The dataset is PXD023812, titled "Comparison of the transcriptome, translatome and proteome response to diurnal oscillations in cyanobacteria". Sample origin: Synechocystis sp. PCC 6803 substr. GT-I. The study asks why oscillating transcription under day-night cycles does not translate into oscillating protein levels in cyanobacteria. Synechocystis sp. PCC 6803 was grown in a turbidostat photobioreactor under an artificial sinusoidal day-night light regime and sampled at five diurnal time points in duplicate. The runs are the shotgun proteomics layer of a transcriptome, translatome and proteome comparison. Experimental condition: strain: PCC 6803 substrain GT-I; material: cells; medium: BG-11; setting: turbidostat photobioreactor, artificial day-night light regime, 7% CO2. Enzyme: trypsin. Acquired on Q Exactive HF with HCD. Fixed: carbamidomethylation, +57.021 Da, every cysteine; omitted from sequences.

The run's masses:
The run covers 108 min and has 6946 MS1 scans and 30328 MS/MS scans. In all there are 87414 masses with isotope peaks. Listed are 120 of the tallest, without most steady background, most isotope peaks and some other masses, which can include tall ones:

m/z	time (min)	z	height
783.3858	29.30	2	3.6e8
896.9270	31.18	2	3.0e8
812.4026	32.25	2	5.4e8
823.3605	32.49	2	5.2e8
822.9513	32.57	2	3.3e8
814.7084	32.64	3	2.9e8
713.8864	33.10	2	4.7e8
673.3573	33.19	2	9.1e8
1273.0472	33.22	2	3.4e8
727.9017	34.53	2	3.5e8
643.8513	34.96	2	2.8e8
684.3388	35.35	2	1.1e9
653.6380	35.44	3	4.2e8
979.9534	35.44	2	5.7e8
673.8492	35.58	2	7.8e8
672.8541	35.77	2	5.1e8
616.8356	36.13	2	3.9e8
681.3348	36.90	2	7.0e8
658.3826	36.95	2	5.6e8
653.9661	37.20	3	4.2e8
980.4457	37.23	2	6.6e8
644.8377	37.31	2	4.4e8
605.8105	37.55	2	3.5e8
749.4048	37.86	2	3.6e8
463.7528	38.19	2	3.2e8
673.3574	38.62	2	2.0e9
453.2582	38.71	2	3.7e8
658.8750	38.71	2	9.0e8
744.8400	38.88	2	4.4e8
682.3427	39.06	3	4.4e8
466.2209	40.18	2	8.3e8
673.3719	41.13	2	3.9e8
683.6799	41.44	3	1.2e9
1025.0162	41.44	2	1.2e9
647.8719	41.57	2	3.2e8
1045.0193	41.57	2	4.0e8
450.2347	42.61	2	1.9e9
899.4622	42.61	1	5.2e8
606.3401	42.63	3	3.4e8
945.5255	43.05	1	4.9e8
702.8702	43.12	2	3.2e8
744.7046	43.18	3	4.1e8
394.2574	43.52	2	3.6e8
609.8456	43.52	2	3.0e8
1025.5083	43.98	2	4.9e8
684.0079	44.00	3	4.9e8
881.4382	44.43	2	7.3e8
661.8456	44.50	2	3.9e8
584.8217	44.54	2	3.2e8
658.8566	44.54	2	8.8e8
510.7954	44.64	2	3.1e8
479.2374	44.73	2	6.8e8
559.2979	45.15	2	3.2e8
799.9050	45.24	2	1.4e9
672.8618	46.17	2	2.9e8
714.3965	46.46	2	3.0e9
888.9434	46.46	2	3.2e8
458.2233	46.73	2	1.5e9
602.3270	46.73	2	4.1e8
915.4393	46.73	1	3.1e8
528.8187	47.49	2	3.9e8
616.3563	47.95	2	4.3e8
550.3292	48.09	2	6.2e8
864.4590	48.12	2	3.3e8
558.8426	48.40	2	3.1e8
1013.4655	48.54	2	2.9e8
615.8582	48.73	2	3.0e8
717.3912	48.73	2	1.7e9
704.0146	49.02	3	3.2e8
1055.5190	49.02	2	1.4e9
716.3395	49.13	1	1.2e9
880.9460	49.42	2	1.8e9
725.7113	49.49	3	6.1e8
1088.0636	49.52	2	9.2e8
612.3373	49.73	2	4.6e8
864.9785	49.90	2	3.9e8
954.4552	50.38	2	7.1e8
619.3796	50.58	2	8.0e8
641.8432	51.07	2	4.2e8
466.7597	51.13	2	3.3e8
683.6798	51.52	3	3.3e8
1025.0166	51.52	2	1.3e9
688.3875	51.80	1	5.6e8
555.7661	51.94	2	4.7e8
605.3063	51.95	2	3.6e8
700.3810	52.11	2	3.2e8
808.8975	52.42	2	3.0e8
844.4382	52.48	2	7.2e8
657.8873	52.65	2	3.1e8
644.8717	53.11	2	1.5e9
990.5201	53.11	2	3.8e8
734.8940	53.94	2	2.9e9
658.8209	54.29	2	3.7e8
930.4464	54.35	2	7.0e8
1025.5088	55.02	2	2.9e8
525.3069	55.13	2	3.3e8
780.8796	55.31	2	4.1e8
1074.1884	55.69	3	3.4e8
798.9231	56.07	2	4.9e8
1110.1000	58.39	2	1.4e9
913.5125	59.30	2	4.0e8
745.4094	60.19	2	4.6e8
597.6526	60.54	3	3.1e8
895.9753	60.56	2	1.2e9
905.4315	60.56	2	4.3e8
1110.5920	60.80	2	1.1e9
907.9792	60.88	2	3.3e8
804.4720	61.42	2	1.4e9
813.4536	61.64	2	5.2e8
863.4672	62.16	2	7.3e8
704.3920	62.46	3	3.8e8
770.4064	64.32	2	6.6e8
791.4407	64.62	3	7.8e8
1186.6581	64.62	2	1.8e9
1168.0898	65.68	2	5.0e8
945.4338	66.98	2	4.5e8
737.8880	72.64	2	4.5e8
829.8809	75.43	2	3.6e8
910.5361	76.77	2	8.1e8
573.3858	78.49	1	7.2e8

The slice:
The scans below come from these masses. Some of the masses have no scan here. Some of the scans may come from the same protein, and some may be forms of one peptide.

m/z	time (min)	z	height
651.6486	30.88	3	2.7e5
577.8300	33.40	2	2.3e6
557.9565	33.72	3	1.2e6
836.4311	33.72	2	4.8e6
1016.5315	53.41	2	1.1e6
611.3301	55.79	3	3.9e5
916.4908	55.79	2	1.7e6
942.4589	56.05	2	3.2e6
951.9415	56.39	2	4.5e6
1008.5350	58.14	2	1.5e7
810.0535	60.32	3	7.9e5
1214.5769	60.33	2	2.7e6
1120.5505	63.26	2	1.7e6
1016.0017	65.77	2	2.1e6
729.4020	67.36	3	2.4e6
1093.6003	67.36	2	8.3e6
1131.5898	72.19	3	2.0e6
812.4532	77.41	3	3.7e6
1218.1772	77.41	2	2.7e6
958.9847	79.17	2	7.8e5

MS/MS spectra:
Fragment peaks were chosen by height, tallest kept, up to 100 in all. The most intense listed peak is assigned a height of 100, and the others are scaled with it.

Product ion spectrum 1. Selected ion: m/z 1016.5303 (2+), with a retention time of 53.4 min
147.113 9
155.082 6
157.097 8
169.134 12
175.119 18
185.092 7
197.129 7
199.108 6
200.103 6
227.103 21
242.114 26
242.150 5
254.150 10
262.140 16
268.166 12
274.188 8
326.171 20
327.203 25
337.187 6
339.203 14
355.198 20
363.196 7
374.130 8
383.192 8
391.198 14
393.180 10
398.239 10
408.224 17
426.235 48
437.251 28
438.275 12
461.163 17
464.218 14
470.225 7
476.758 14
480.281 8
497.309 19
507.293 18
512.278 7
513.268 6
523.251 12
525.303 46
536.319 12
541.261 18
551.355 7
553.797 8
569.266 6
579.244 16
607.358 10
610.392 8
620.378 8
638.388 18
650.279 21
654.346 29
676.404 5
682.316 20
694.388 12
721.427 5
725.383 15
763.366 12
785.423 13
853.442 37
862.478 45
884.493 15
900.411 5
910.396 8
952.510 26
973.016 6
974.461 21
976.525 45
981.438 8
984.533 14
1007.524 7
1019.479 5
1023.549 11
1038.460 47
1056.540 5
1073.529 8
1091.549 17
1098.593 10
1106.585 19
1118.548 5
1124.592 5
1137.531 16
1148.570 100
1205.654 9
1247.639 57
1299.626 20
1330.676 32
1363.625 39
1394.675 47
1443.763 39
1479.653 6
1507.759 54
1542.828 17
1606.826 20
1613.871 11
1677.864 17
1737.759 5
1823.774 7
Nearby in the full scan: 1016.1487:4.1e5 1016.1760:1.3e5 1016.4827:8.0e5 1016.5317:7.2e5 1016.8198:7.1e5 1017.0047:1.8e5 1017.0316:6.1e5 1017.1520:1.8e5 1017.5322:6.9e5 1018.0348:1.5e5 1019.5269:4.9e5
What each peak is: 1148.570 is y11, 1247.639 is y12, 1507.759 is y14, 426.235 is b5, 1394.675 is y13, 525.303 is b6, 976.525 is y9, 862.478 is y8, 1443.763 is y14-CH4SO, 1330.676 is y13-CH4SO, 437.251 is y3, 242.114 is b3, 327.203 is a4, 355.198 is b4, 1606.826 is y15, 497.309 is a6, 1106.585 is b12-CH4SO, 638.388 is b7, 175.119 is y1, 507.293 is b6-H2O, 408.224 is b5-H2O, 1542.828 is y15-CH4SO, 1091.549 is y10, 1677.864 is y16, 884.493 is b9, 339.203 is internal PGLA, 984.533 is parent-CH4SO^2, 785.423 is b8, 694.388 is y6, 268.166 is internal PGL, 536.319 is y4, 1613.871 is y16-CH4SO, 398.239 is a5, 607.358 is y5, 620.378 is b7-H2O, 610.392 is a7, 274.188 is y2, 1073.529 is y10-H2O, 157.097 is a2, 185.092 is b2, 551.355 is internal PGLAVL, 1007.524 is parent-H2O^2, 155.082 is internal PG, 973.016 is y19^2, 337.187 is b4-H2O, 242.150 is internal GLA, 721.427 is b8-CH4SO, 1056.540 is b11
Rank 1: SPGLAVLM[Oxidation]VGDNPASAVYVR 0.99
Source protein: Bifunctional protein FolD (folD, Q55626)

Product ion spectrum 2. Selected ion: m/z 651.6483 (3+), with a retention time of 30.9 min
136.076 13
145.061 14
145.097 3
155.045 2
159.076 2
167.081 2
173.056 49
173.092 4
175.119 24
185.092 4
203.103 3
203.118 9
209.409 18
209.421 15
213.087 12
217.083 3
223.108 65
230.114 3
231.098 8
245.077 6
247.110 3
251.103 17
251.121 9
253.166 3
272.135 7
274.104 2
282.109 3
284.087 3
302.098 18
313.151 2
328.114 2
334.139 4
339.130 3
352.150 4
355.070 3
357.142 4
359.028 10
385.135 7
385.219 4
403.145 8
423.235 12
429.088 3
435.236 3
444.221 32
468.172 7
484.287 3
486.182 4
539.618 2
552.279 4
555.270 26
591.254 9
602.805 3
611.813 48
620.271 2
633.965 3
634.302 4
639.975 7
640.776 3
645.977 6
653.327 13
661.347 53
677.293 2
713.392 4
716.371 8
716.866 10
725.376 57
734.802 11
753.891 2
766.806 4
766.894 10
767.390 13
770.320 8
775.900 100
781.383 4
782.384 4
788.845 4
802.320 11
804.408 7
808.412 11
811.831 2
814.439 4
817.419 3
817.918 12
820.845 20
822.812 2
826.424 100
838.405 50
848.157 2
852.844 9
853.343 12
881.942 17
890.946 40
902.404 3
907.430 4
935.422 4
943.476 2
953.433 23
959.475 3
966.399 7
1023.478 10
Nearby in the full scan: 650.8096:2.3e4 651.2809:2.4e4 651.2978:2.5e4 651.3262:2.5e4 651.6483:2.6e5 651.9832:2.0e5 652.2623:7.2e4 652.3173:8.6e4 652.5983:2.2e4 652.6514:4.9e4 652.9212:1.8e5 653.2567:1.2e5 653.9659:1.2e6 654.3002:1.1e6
What each peak is: 775.900 is y13^2, 826.424 is y14^2, 725.376 is y12^2, 661.347 is y11^2, 838.405 is y7, 173.056 is b2, 611.813 is y10^2, 890.946 is y15^2, 555.270 is y9^2, 175.119 is y1, 953.433 is y8, 302.098 is b3, 881.942 is y15-H2O^2, 145.061 is a2, 767.390 is y13-NH3^2, 653.327 is y5, 817.918 is y14-NH3^2, 213.087 is internal ET-H2O, 423.235 is y3, 716.866 is y12-NH3^2, 766.894 is y13-H2O^2, 203.118 is y3-H2O^2, 231.098 is internal ET, 403.145 is b4, 716.371 is y12-H2O^2, 272.135 is internal RN[Deamidated], 385.135 is b4-H2O, 645.977 is parent-NH3^3, 245.077 is internal DE, 185.092 is internal TT-H2O, 486.182 is b5-H2O, 781.383 is y6, 552.279 is y4, 935.422 is y8-H2O, 385.219 is internal LRN[Deamidated], 817.419 is y14-H2O^2, 284.087 is b3-H2O, 203.103 is internal TT, 602.805 is y10-H2O^2, 230.114 is internal TQ, 217.083 is internal DE-CO, 484.287 is internal VLRN[Deamidated], 155.045 is b2-H2O, 274.104 is a3
Rank 1: GDETTQVLRN[Deamidated]GQTETFR 0.99
Source protein: Anthranilate synthase component 1 (trpE, P20170)

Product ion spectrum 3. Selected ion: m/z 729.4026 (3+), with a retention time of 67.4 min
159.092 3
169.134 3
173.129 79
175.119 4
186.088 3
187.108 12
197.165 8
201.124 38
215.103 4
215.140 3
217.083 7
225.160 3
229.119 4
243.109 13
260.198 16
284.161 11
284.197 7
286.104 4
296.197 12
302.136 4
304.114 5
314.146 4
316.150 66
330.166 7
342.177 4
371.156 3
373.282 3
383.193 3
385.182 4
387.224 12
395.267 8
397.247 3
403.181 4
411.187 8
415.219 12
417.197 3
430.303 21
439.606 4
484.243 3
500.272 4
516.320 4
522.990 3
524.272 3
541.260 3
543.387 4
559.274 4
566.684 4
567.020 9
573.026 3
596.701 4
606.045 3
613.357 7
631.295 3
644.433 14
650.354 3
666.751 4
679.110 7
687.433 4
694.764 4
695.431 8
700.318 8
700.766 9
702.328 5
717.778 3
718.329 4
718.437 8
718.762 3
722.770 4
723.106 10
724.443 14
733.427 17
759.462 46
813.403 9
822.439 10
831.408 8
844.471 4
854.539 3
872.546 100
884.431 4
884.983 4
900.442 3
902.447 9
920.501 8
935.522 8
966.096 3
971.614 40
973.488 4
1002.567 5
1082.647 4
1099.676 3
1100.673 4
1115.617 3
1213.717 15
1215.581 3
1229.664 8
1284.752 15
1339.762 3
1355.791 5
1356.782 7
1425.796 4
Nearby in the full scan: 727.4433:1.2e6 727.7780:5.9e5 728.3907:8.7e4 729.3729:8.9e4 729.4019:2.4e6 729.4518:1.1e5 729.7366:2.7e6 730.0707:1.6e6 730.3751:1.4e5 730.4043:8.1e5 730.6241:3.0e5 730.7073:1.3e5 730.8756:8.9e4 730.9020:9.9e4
What each peak is: 872.546 is y8, 173.129 is a2, 316.150 is b3, 759.462 is y7, 971.614 is y9, 201.124 is b2, 430.303 is y4, 260.198 is y2, 1213.717 is y11, 1284.752 is y12, 644.433 is y6, 243.109 is internal NQ, 415.219 is b4, 187.108 is internal VS, 387.224 is a4, 902.447 is b9, 813.403 is b8-H2O, 831.408 is b8, 700.318 is b7-H2O, 284.197 is internal IGI, 217.083 is internal SE, 330.166 is internal SEL, 304.114 is internal SSE, 1355.791 is y13, 543.387 is y5, 302.136 is internal DVS, 884.431 is b9-H2O, 385.182 is internal AANQ, 229.119 is internal LD, 973.488 is b10, 718.329 is b7, 314.146 is internal ANQ, 1100.673 is y10 iso1, 403.181 is internal VSSE, 342.177 is internal NQV, 215.103 is internal DV, 1082.647 is y10-NH3, 286.104 is internal SSE-H2O, 1099.676 is y10, 215.140 is internal TI, 417.197 is internal SSEL, 484.243 is b5-H2O, 1215.581 is b12, 186.088 is internal AN, 854.539 is y8-H2O, 373.282 is y3
Rank 1: SLDVSSELAANQVIDTIGILK 0.99
Source protein: Sll1239 protein (sll1239, P74001)

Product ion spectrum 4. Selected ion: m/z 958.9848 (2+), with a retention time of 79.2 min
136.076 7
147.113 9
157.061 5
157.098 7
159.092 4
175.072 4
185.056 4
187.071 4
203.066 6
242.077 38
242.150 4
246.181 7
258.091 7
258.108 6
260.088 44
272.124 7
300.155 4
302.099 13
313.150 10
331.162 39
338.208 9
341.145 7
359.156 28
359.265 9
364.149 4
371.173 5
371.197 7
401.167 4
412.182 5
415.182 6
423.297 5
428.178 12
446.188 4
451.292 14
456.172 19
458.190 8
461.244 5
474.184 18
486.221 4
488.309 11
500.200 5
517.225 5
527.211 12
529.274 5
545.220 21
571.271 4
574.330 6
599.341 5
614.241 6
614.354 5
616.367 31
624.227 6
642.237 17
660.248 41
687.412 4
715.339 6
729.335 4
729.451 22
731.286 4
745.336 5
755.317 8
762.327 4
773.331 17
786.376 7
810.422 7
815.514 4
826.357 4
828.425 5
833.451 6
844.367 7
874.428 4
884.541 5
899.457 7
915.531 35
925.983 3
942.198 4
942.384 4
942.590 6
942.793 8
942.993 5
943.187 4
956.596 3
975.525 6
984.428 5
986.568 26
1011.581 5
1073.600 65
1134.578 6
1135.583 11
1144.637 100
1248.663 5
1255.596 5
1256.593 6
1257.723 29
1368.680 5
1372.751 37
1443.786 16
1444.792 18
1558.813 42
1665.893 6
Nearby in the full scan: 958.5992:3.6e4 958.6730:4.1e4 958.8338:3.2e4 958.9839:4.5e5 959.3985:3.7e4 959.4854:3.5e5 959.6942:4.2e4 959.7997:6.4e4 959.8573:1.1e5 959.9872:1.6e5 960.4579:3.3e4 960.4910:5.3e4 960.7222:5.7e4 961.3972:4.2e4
What each peak is: 1144.637 is y10, 1073.600 is y9, 260.088 is b3, 1558.813 is y14, 660.248 is b7, 331.162 is a4, 242.077 is b3-H2O, 1372.751 is y12, 915.531 is y7, 616.367 is y5, 1257.723 is y11, 359.156 is b4, 986.568 is y8, 729.451 is y6, 545.220 is b6, 456.172 is b5-H2O, 474.184 is b5, 1444.792 is y13 iso1, 642.237 is b7-H2O, 773.331 is b8, 1443.786 is y13, 302.099 is internal DAD, 527.211 is b6-H2O, 488.309 is y4, 359.265 is y3, 147.113 is y1, 755.317 is b8-H2O, 246.181 is y2, 341.145 is b4-H2O, 844.367 is b9, 157.098 is internal GV, 272.124 is internal GVD, 203.066 is b2, 258.108 is internal QE, 415.182 is internal DADI, 517.225 is a6, 599.341 is y5-NH3, 984.428 is b11-H2O, 745.336 is a8, 446.188 is a5, 159.092 is W immonium, 187.071 is internal DA, 185.056 is b2-H2O, 826.357 is b9-H2O, 300.155 is internal ADI, 175.072 is a2, 242.150 is internal IQ, 401.167 is internal VDAD
Rank 1: N[Deamidated]SGVDADIASAWIQELVK 0.99
Source protein: Sll1239 protein (sll1239, P74001)

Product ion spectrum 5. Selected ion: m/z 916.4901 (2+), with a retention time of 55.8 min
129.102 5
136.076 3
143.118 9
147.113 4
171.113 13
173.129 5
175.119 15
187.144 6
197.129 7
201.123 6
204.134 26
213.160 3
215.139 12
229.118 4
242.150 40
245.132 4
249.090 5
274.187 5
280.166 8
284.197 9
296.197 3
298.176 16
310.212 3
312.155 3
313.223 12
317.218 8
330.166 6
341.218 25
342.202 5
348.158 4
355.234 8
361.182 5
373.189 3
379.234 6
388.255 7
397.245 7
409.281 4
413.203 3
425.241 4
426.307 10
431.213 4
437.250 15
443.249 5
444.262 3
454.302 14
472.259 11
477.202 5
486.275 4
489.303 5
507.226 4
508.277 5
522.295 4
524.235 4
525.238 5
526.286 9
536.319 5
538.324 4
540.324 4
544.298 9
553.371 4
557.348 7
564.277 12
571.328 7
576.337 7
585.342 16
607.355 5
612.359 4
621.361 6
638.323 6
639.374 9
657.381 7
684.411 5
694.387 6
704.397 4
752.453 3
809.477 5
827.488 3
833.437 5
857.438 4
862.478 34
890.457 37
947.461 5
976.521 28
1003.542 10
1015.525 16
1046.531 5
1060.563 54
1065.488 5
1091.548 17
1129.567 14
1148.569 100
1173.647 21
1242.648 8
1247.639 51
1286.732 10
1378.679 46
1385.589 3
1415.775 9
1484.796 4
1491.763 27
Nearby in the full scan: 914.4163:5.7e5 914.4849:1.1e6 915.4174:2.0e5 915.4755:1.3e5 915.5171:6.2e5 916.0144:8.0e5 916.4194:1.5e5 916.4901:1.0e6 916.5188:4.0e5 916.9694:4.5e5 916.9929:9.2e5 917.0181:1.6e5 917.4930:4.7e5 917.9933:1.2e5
Relative to scan 1, the neutral mass is about 200.08 Da lighter. Shared peaks include scan 1's y4, y5, y6, y8, y9, y10, y11 and y12. Shifted by that mass: that scan's b8 to 585.342 (b6 here), b9 to 684.411 (b7 here).
What each peak is: 1148.569 is y11, 1247.639 is y12, 1378.679 is y13, 242.150 is b3, 862.478 is y8, 976.521 is y9, 1491.763 is y14, 341.218 is b4, 1091.548 is y10, 585.342 is b6, 175.119 is y1, 437.250 is y3, 454.302 is b5, 171.113 is b2, 313.223 is a4, 426.307 is a5, 284.197 is internal LAV, 143.118 is a2, 557.348 is a6, 694.387 is y6, 536.319 is y4, 684.411 is b7, 274.187 is y2, 607.355 is y5, 245.132 is internal LM, 136.076 is Y immonium, 213.160 is internal VL
Rank 1: GLAVLMVGDNPASAVYVR 0.99
Source protein: Bifunctional protein FolD (folD, Q55626)

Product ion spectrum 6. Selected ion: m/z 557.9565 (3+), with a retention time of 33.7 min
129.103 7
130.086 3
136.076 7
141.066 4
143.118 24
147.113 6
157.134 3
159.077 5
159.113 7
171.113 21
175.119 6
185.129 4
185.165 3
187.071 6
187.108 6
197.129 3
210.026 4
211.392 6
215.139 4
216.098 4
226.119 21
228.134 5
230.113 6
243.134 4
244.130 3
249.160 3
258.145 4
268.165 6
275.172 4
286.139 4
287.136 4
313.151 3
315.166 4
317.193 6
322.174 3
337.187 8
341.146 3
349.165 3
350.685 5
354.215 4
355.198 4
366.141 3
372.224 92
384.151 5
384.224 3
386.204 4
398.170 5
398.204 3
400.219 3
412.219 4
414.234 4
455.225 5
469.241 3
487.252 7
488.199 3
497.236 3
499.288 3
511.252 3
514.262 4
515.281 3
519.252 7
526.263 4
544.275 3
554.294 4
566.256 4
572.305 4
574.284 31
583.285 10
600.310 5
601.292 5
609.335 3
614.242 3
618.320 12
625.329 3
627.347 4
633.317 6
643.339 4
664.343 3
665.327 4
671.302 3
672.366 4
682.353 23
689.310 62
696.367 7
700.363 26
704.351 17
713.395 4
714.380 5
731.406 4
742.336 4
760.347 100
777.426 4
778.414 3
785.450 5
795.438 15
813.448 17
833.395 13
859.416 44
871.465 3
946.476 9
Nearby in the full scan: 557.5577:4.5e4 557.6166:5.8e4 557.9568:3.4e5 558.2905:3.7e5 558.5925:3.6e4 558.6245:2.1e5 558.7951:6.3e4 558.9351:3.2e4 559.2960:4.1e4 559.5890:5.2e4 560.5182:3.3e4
What each peak is: 760.347 is y7, 372.224 is y3, 689.310 is y6, 859.416 is y8, 574.284 is y5, 700.363 is b8, 143.118 is internal GI-CO, 682.353 is b8-H2O, 226.119 is internal PQ, 171.113 is internal GI, 813.448 is b9, 795.438 is b9-H2O, 487.252 is y4, 129.103 is y1-H2O, 159.113 is a2, 187.108 is b2, 187.071 is internal AD, 147.113 is y1, 268.165 is b3-H2O, 230.113 is internal QT, 785.450 is a9, 159.077 is internal TG, 228.134 is internal VQ, 643.339 is b7, 354.215 is y3-H2O, 286.139 is internal VAD, 742.336 is y7-H2O, 275.172 is y2, 572.305 is b6, 672.366 is a8, 141.066 is internal TG-H2O, 287.136 is internal QTG, 386.204 is internal VQTG, 355.198 is y3-NH3, 414.234 is b4, 554.294 is b6-H2O, 315.166 is internal SVQ, 258.145 is y2-NH3, 130.086 is y1-NH3, 341.146 is internal DPQ, 515.281 is b5, 469.241 is y4-H2O, 625.329 is b7-H2O, 671.302 is y6-H2O, 244.130 is y4^2
Rank 1: VSVQTGAGIVADSDPQK 0.99
Source protein: Anthranilate synthase component 1 (trpE, P20170)

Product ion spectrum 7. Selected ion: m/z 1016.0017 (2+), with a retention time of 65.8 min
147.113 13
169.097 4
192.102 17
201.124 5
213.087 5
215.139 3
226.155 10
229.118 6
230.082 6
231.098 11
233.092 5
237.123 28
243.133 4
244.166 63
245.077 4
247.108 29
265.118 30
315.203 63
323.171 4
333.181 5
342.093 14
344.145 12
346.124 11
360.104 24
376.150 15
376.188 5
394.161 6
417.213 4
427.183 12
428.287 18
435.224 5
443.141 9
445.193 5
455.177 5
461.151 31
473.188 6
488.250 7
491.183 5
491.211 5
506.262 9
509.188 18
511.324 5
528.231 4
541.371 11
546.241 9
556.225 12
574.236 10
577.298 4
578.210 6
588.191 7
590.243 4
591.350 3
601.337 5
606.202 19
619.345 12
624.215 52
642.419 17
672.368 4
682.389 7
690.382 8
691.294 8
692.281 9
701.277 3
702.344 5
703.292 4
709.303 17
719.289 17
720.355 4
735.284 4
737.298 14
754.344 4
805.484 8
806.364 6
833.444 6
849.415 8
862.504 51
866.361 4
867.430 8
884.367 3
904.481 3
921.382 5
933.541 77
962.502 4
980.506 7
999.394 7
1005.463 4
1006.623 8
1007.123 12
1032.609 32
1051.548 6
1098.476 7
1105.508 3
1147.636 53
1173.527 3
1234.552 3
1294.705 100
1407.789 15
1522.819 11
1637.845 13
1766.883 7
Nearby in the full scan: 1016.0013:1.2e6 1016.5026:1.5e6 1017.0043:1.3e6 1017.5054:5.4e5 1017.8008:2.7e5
What each peak is: no assignments
Rank 1: none found

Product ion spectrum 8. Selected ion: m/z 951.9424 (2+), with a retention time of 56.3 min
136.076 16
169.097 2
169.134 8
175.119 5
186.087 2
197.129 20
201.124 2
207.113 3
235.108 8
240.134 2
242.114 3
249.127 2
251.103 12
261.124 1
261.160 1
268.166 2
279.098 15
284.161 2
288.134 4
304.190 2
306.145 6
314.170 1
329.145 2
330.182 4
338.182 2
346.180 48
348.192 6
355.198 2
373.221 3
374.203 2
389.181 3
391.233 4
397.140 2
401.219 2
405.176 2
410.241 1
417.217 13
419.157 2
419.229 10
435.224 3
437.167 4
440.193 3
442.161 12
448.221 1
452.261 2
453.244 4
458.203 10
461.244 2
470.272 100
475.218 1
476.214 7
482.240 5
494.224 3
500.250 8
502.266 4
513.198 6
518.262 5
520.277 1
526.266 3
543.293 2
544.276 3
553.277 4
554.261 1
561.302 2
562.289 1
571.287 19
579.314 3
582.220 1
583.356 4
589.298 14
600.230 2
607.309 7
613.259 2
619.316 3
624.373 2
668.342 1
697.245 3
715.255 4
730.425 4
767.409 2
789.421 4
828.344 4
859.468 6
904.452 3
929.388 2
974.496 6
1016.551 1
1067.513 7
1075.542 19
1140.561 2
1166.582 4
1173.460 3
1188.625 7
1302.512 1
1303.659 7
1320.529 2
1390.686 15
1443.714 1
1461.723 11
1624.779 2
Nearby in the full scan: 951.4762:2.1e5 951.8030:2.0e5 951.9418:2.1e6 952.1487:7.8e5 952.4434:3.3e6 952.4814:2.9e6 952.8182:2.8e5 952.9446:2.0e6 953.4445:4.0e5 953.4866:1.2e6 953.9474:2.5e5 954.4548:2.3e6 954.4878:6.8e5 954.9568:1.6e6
What each peak is: 470.272 is y4, 1075.542 is y9, 136.076 is Y immonium, 1390.686 is y12, 279.098 is b2, 442.161 is b3, 251.103 is a2, 1461.723 is y13, 235.108 is internal YA, 1188.625 is y10, 1303.659 is y11, 859.468 is y7, 513.198 is b4, 974.496 is y8, 175.119 is y1, 453.244 is y4-NH3, 828.344 is b7, 715.255 is b6, 583.356 is y5, 730.425 is y6, 437.167 is internal YASD, 373.221 is y3, 697.245 is b6-H2O, 1173.460 is b10, 207.113 is internal YA-CO, 600.230 is b5, 452.261 is y4-H2O, 1624.779 is y14, 929.388 is b8, 1320.529 is b11, 1302.512 is b11-H2O, 582.220 is b5-H2O, 261.160 is internal FI, 1443.714 is y13-H2O
Rank 1: DYYASDITDEFIPPTR 0.99
Source protein: 2,3-bisphosphoglycerate-independent phosphoglycerate mutase (gpmI, P74507)
Probable second peptide in the scan: SGVPVIANPGQNTDPAAVVYDGISAAQSR, 3+, precursor 952.15. Ions: 461.244 is y4, 619.316 is y6, 624.373 is b7, 789.421 is y8, 904.452 is y9, 1067.513 is y10, 1166.582 is y11

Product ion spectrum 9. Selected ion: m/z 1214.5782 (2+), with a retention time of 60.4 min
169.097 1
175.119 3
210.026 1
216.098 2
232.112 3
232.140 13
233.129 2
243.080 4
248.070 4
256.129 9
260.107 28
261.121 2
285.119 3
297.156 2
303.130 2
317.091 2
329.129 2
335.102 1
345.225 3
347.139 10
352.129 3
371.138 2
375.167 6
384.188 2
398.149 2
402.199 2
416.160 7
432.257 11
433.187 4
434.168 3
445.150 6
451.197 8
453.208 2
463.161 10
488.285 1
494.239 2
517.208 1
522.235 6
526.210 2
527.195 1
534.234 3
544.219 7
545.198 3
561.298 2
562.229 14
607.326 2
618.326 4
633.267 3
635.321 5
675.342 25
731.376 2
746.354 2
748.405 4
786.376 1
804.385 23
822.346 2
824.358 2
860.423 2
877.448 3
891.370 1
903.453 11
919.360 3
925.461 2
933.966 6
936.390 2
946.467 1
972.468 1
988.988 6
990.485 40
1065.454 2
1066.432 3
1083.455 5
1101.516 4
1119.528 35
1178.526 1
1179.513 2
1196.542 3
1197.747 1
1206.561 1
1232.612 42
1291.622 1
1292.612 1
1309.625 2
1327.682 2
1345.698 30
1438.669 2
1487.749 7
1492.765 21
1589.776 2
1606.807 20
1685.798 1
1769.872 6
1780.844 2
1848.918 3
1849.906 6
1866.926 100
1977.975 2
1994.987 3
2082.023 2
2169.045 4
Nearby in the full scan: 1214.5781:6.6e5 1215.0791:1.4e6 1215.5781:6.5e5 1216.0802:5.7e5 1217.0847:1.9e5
What each peak is: 1866.926 is y17, 1232.612 is y12, 990.485 is y10, 1119.528 is y11, 1345.698 is y13, 260.107 is b2, 675.342 is y7, 804.385 is y8, 1492.765 is y14, 1606.807 is y15, 562.229 is b5, 232.140 is y2, 903.453 is y9, 432.257 is y4, 347.139 is b3, 463.161 is internal CSSQ, 544.219 is b5-H2O, 416.160 is b4-H2O, 522.235 is internal PYNF, 1769.872 is y16, 1849.906 is y17-NH3, 375.167 is internal PYN, 933.966 is y17^2, 988.988 is y18-H2O^2, 635.321 is internal PYNFL, 1083.455 is b9, 618.326 is y6, 2169.045 is y20, 248.070 is internal CS, 1101.516 is y11-H2O, 748.405 is internal PYNFLL, 232.112 is a2, 1196.542 is b10, 1848.918 is y17-H2O, 534.234 is a5, 345.225 is y3, 175.119 is y1, 1066.432 is b9-NH3, 285.119 is internal SSQ-H2O, 1994.987 is y18, 545.198 is b5-NH3, 919.360 is b8-NH3, 434.168 is b4, 303.130 is internal SSQ, 233.129 is internal PY-CO, 1179.513 is b10-NH3, 561.298 is y5, 822.346 is b7, 317.091 is internal CSS-H2O, 925.461 is y17-NH3^2, 936.390 is b8, 216.098 is internal SQ, 261.121 is internal PY, 2082.023 is y19, 1589.776 is y15-NH3, 329.129 is b3-H2O, 1309.625 is b11, 1327.682 is y13-H2O, 1438.669 is b12, 1065.454 is b9-H2O, 972.468 is y10-H2O, 335.102 is internal CSS, 1178.526 is b10-H2O, 488.285 is internal NFLL, 786.376 is y8-H2O, 1291.622 is b11-H2O
Rank 1: VCSSQPYNFLLESVEGGESIGR 0.99
Source protein: Anthranilate synthase component 1 (trpE, P20170)

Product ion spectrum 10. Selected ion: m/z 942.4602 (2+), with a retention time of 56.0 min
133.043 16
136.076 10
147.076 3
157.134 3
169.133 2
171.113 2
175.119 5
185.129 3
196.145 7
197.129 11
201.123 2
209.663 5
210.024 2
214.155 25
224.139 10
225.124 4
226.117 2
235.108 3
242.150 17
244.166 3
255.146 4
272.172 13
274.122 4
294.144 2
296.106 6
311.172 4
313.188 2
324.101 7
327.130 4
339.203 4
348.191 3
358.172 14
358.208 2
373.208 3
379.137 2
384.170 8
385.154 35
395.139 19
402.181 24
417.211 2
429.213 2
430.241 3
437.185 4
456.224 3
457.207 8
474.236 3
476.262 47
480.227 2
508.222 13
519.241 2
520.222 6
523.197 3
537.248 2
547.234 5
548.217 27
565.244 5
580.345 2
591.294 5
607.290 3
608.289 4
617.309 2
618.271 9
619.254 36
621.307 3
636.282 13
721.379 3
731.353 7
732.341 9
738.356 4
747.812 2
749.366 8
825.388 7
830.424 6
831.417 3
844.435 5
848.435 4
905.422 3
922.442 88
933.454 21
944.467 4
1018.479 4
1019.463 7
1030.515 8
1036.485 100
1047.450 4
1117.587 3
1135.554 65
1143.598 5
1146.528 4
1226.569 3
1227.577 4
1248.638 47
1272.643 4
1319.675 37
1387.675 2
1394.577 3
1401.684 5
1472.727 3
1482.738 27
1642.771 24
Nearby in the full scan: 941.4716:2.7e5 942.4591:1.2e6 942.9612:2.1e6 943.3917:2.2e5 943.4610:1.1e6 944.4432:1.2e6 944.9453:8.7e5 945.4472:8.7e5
What each peak is: 1036.485 is y9, 922.442 is y8, 1135.554 is y10, 476.262 is y4, 1248.638 is y11, 1319.675 is y12, 619.254 is b5-NH3, 385.154 is b3-NH3, 1482.738 is y13, 548.217 is b4-NH3, 214.155 is a2, 1642.771 is y14, 402.181 is b3, 933.454 is parent-H2O^2, 395.139 is internal CYA, 242.150 is b2, 133.043 is C(cam) immonium, 636.282 is b5, 272.172 is y2, 508.222 is internal LCYA, 136.076 is Y immonium, 224.139 is b2-H2O, 618.271 is b5-H2O, 732.341 is b6-NH3, 384.170 is b3-H2O, 749.366 is b6, 1019.463 is y9-NH3, 731.353 is b6-H2O, 324.101 is internal CY, 825.388 is y7, 296.106 is internal CY-CO, 830.424 is b7-H2O, 591.294 is y5, 547.234 is b4-H2O, 175.119 is y1, 565.244 is b4, 225.124 is b2-NH3, 255.146 is y2-NH3, 274.122 is internal LC, 311.172 is internal VNP, 944.467 is b8-H2O, 1018.479 is y9-H2O, 437.185 is internal LCY, 848.435 is b7, 738.356 is y6, 608.289 is a5, 348.191 is internal YAL, 185.129 is internal AL, 235.108 is internal YA, 905.422 is y8-NH3, 157.134 is internal AL-CO, 537.248 is a4
Rank 1: QLCYALVNPSFDGFPR 0.99
Source protein: 2,3-bisphosphoglycerate-independent phosphoglycerate mutase (gpmI, P74507)

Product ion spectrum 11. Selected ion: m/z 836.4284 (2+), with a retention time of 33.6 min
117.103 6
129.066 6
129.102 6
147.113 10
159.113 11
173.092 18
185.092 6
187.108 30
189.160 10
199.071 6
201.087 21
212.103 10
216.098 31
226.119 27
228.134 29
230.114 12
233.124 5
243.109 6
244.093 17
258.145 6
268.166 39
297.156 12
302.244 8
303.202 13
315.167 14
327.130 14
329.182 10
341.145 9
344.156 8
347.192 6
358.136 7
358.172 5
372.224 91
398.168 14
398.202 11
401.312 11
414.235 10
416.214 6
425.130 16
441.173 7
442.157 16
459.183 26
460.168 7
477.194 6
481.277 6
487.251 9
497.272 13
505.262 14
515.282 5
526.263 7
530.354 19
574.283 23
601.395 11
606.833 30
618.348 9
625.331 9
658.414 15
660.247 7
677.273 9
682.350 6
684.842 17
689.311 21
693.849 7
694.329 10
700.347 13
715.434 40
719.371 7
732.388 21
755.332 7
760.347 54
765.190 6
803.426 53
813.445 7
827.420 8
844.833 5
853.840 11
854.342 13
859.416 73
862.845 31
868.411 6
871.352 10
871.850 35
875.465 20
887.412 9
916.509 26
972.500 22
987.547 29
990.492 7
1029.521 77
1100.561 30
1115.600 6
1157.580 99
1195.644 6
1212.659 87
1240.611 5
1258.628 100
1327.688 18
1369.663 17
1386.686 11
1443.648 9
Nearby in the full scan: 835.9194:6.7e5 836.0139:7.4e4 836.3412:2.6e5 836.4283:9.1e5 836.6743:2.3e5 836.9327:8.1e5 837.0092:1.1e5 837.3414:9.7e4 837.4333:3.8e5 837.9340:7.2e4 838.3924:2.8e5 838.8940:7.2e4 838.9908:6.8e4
The same neutral mass as scan 6, at another charge and at about the same time. Shared peaks include that scan's b9, y1, y3, y4, y5, y6, y7 and y8.
What each peak is: 1258.628 is y13, 1157.580 is y12, 372.224 is y3, 1029.521 is y10, 859.416 is y8, 760.347 is y7, 268.166 is b3-H2O, 187.108 is b2, 1100.561 is y11, 228.134 is internal VQ, 226.119 is internal PQ, 574.283 is y5, 972.500 is y9, 689.311 is y6, 1369.663 is y14-NH3, 684.842 is y14-H2O^2, 315.167 is internal SVQ, 497.272 is b5-H2O, 230.114 is internal QT, 297.156 is internal SVQ-H2O, 159.113 is a2, 1386.686 is y14, 212.103 is internal QT-H2O, 414.235 is b4, 147.113 is y1, 329.182 is internal VQT, 625.331 is b7-H2O, 487.251 is y4, 341.145 is internal DPQ, 827.420 is parent-H2O^2, 813.445 is b9, 693.849 is y14^2, 416.214 is internal SVQT, 129.102 is y1-H2O, 682.350 is b8-H2O, 258.145 is y2-NH3, 129.066 is internal GA, 1240.611 is y13-H2O, 515.282 is b5, 358.172 is internal QTGA
Rank 1: VSVQTGAGIVADSDPQK 0.99
Source protein: Anthranilate synthase component 1 (trpE, P20170)

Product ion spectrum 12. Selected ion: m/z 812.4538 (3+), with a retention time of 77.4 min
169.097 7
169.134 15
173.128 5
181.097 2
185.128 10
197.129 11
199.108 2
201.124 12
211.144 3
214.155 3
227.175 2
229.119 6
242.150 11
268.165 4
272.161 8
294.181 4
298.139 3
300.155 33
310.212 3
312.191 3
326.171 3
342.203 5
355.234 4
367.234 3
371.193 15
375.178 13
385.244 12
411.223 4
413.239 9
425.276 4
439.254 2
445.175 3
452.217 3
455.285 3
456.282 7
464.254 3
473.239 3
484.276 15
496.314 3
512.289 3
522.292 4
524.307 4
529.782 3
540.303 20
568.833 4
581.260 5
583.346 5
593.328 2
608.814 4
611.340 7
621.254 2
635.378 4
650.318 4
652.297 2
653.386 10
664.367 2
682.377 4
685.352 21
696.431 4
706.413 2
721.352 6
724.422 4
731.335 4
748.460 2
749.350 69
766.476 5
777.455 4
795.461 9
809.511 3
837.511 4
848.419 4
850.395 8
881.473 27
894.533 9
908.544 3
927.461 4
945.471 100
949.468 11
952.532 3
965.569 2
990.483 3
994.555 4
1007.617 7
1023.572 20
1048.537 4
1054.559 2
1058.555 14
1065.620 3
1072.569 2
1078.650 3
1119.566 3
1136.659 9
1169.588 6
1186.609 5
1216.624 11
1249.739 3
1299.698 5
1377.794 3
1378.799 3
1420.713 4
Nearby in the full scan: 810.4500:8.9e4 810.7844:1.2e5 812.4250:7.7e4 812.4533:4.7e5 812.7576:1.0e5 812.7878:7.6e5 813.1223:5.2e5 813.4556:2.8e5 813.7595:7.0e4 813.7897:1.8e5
What each peak is: 945.471 is y9, 749.350 is y7, 300.155 is b3, 881.473 is y9-CH4SO, 685.352 is y7-CH4SO, 1023.572 is b10, 540.303 is internal PTILD, 371.193 is internal ADIA, 169.134 is internal PV-CO, 484.276 is b5, 1058.555 is y10, 375.178 is y7^2, 201.124 is internal DI-CO, 385.244 is a4, 242.150 is internal LQ, 197.129 is internal PV, 653.386 is internal PTILDI, 185.128 is b2, 795.461 is b8, 413.239 is b4, 1136.659 is b11, 272.161 is a3, 456.282 is a5, 169.097 is internal AP, 229.119 is internal DI, 1169.588 is y11-NH3, 342.203 is internal ILD, 581.260 is y5, 1186.609 is y11, 1299.698 is y12, 731.335 is y7-H2O, 425.276 is internal PTIL, 777.455 is b8-H2O, 994.555 is y10-CH4SO, 848.419 is y8, 268.165 is internal VPA, 682.377 is b7, 927.461 is y9-H2O, 294.181 is internal PVP, 355.234 is internal ILQ, 211.144 is internal LP, 473.239 is y9^2, 452.217 is y4, 455.285 is internal ILDI, 908.544 is b9, 214.155 is internal LQ-CO, 1249.739 is b12, 1378.799 is b13 iso1, 529.782 is y10^2, 445.175 is internal PAEM[Oxidation], 298.139 is internal PAE, 1377.794 is b13, 310.212 is internal LPV, 312.191 is internal PTI, 199.108 is internal PT, 652.297 is y6, 664.367 is b7-H2O, 227.175 is internal IL, 181.097 is internal PT-H2O
Rank 1: LADIAPTILDILQLPVPAEM[Oxidation]TGK 0.99
Source protein: 2,3-bisphosphoglycerate-independent phosphoglycerate mutase (gpmI, P74507)

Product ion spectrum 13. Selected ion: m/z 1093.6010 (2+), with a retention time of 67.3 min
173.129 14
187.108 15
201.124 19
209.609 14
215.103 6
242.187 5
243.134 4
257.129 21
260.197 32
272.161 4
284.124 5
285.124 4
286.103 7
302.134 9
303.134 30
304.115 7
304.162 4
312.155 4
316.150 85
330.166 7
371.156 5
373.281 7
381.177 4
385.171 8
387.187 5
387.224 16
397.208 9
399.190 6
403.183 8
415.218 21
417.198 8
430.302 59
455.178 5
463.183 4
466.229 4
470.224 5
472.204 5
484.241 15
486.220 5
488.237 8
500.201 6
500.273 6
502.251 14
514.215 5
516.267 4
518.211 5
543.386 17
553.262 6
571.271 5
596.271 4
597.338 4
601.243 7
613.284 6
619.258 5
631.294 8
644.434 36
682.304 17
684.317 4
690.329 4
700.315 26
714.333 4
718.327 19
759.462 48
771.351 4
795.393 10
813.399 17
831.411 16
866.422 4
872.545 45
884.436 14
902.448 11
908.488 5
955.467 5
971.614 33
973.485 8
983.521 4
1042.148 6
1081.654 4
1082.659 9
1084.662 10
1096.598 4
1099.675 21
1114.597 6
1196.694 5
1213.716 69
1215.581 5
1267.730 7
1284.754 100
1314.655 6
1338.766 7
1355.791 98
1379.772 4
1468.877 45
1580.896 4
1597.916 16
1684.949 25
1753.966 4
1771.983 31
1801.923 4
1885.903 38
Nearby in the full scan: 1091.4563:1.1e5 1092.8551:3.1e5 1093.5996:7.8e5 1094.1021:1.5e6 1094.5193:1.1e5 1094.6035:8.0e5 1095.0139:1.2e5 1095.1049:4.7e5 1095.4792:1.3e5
Same neutral mass as scan 3, at another charge and at about the same time. Recurring here: scan 3's y6, y7, y8, y9, y10, y11, y12 and y13.
What each peak is: 1284.754 is y12, 1355.791 is y13, 316.150 is b3, 1213.716 is y11, 430.302 is y4, 759.462 is y7, 872.545 is y8, 1468.877 is y14, 644.434 is y6, 971.614 is y9, 260.197 is y2, 1771.983 is y17, 700.315 is b7-H2O, 1684.949 is y16, 415.218 is b4, 1099.675 is y10, 718.327 is b7, 201.124 is b2, 813.399 is b8-H2O, 543.386 is y5, 387.224 is a4, 1597.916 is y15, 831.411 is b8, 187.108 is internal VS, 484.241 is b5-H2O, 502.251 is b5, 173.129 is a2, 884.436 is b9-H2O, 902.448 is b9, 397.208 is b4-H2O, 302.134 is internal DVS, 417.198 is internal SSEL, 973.485 is b10, 403.183 is internal VSSE, 1267.730 is y12-NH3, 330.166 is internal SEL, 373.281 is y3, 1338.766 is y13-NH3, 304.115 is internal SSE, 286.103 is internal SSE-H2O, 215.103 is internal DV, 1314.655 is b13, 1215.581 is b12, 571.271 is b6-H2O, 955.467 is b10-H2O, 1196.694 is y11-NH3, 284.124 is internal DVS-H2O, 387.187 is internal DTIG, 242.187 is y2-H2O, 312.155 is internal SEL-H2O, 1580.896 is y15-NH3, 1753.966 is y17-H2O, 1081.654 is y10-H2O, 272.161 is internal TIG, 690.329 is a7, 243.134 is internal EL
Rank 1: SLDVSSELAANQVIDTIGILK 0.99
Source protein: Sll1239 protein (sll1239, P74001)

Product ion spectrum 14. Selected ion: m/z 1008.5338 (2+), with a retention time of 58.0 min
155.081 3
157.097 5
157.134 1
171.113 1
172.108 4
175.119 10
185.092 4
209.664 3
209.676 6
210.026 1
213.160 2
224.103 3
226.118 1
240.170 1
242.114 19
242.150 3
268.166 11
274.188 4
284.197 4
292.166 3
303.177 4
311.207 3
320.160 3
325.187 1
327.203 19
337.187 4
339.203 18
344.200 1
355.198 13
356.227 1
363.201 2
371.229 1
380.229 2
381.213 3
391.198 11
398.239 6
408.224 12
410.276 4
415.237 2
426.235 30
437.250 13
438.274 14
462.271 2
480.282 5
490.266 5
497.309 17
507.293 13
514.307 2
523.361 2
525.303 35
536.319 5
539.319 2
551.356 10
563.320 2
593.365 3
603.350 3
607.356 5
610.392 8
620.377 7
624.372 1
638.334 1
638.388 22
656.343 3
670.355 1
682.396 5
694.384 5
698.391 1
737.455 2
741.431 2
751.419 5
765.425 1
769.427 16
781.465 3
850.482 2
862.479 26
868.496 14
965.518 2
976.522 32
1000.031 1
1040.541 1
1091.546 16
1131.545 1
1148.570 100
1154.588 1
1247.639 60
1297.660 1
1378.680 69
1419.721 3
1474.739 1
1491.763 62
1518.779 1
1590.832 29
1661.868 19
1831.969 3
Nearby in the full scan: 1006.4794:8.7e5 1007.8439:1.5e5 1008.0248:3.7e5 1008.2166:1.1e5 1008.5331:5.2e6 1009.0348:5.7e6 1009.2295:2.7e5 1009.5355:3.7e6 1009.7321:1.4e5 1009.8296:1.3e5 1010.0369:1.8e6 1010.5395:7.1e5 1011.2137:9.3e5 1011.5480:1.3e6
Against scan 1, this peptide measures about 15.99 Da lighter. Recurring here: that scan's y4, y5, y6, y8, y9, y10, y11 and y12. Shifted by that mass: that scan's b8 to 769.427, b9 to 868.496, b11 to 1040.541, y13 to 1378.680, y14 to 1491.763.
What each peak is: 1148.570 is y11, 1378.680 is y13, 1491.763 is y14, 1247.639 is y12, 525.303 is b6, 976.522 is y9, 426.235 is b5, 1590.832 is y15, 862.479 is y8, 638.388 is b7, 242.114 is b3, 1661.868 is y16, 327.203 is a4, 339.203 is internal PGLA, 497.309 is a6, 1091.546 is y10, 769.427 is b8, 438.274 is internal PGLAV, 868.496 is b9, 355.198 is b4, 507.293 is b6-H2O, 437.250 is y3, 408.224 is b5-H2O, 268.166 is internal PGL, 551.356 is internal PGLAVL, 175.119 is y1, 610.392 is a7, 620.377 is b7-H2O, 398.239 is a5, 751.419 is b8-H2O, 694.384 is y6, 536.319 is y4, 157.097 is a2, 607.356 is y5, 337.187 is b4-H2O, 274.188 is y2, 284.197 is internal LAV, 185.092 is b2, 155.081 is internal PG, 242.150 is internal GLA, 1831.969 is y18, 224.103 is b3-H2O, 741.431 is a8, 213.160 is internal VL, 850.482 is b9-H2O, 415.237 is internal AVLM, 765.425 is y7, 1131.545 is y11-NH3, 344.200 is internal VLM, 1154.588 is b12, 1474.739 is y14-NH3, 171.113 is internal GL, 1040.541 is b11
Rank 1: SPGLAVLMVGDNPASAVYVR 0.99
Source protein: Bifunctional protein FolD (folD, Q55626)

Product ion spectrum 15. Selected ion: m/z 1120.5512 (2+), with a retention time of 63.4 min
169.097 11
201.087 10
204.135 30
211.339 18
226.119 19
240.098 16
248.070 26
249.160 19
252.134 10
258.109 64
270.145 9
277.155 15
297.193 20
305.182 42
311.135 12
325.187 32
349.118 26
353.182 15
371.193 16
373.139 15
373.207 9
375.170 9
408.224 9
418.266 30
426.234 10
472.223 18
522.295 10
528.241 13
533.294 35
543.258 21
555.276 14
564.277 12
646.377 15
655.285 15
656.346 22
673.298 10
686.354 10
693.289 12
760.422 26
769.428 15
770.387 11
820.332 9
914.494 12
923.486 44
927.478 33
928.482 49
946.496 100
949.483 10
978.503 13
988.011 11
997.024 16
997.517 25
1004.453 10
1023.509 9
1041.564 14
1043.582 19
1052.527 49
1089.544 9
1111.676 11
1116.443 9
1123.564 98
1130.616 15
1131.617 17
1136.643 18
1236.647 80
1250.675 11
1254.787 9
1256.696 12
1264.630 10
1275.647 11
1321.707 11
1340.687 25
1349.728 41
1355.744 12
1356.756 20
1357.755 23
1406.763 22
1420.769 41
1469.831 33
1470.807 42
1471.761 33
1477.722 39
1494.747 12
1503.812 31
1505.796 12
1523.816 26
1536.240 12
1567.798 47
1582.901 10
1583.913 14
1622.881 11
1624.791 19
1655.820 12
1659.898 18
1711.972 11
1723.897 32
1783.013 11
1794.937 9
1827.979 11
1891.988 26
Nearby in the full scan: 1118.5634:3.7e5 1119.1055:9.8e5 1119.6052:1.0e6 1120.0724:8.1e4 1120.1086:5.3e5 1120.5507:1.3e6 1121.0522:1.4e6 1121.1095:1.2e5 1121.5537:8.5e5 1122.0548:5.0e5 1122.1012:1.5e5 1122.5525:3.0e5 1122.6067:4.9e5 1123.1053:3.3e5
What each peak is: 946.496 is y18^2, 1123.564 is y10, 1236.647 is y11, 1052.527 is y9, 1567.798 is y14, 923.486 is y8, 305.182 is y3, 1420.769 is y13, 1349.728 is y12, 533.294 is y5, 325.187 is internal PAGV, 1723.897 is y16, 1503.812 is y14-CH4SO, 204.135 is y2, 418.266 is y4, 248.070 is b2, 1891.988 is y18, 760.422 is y7, 349.118 is b3, 997.517 is y19^2 iso1, 543.258 is internal PAGVM[Oxidation]A, 226.119 is internal PAG, 1659.898 is y16-CH4SO, 472.223 is internal PAGVM[Oxidation], 997.024 is y19^2, 646.377 is y6, 655.285 is b7-H2O, 914.494 is y18-CH4SO^2, 169.097 is internal PA, 1827.979 is y18-CH4SO, 988.011 is y19-H2O^2, 1004.453 is b10, 673.298 is b7, 252.134 is internal TPA-H2O, 820.332 is b8, 375.170 is internal AGVM[Oxidation], 1794.937 is y17, 270.145 is internal TPA
Rank 1: SCTPAGVM[Oxidation]ALLAEYNLDLTGK 0.99
Source protein: Bifunctional protein FolD (folD, Q55626)
Probable second peptide in the scan: AEQQAQILTTLLPQLTDPEK, 2+, precursor 1119.11. Ions: 201.087 is b2, 373.207 is y3, 528.241 is b5, 927.478 is y8, 1355.744 is y12

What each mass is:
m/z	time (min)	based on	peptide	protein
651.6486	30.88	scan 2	GDETTQVLRN[Deamidated]GQTETFR	trpE
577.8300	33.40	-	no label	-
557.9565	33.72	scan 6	VSVQTGAGIVADSDPQK	trpE
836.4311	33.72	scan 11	VSVQTGAGIVADSDPQK	trpE
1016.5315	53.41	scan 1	SPGLAVLM[Oxidation]VGDNPASAVYVR	folD
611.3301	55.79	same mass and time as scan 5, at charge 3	GLAVLMVGDNPASAVYVR	folD
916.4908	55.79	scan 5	GLAVLMVGDNPASAVYVR	folD
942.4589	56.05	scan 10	QLCYALVNPSFDGFPR	gpmI
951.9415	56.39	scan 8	DYYASDITDEFIPPTR	gpmI
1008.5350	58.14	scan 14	SPGLAVLMVGDNPASAVYVR	folD
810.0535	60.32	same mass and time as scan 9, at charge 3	VCSSQPYNFLLESVEGGESIGR	trpE
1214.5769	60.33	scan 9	VCSSQPYNFLLESVEGGESIGR	trpE
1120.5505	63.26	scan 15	SCTPAGVM[Oxidation]ALLAEYNLDLTGK	folD
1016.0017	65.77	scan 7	no label	-
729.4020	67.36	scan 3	SLDVSSELAANQVIDTIGILK	Sll1239 protein (P74001)
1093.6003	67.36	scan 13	SLDVSSELAANQVIDTIGILK	Sll1239 protein (P74001)
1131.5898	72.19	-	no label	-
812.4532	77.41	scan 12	LADIAPTILDILQLPVPAEM[Oxidation]TGK	gpmI
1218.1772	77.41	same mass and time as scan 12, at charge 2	LADIAPTILDILQLPVPAEM[Oxidation]TGK	gpmI
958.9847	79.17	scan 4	N[Deamidated]SGVDADIASAWIQELVK	Sll1239 protein (P74001)

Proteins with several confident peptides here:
- Scans 1, 5, 14 and 15: 3 peptides of Bifunctional protein FolD (folD, Q55626). These scans cover residues 38-57 and 145-165 of its 294 residues.
- Scans 2, 6, 9 and 11: 3 peptides of Anthranilate synthase component 1 (trpE, P20170). These scans cover residues 39-60, 76-92 and 472-488 of its 508 residues.
- Scans 3, 4 and 13: 2 peptides of Sll1239 protein (sll1239, P74001). These scans cover residues 114-131 and 136-156 of its 178 residues.
- Scans 8, 10 and 12: 3 peptides of 2,3-bisphosphoglycerate-independent phosphoglycerate mutase (gpmI, P74507). These scans cover residues 225-240, 264-279 and 489-511 of its 532 residues.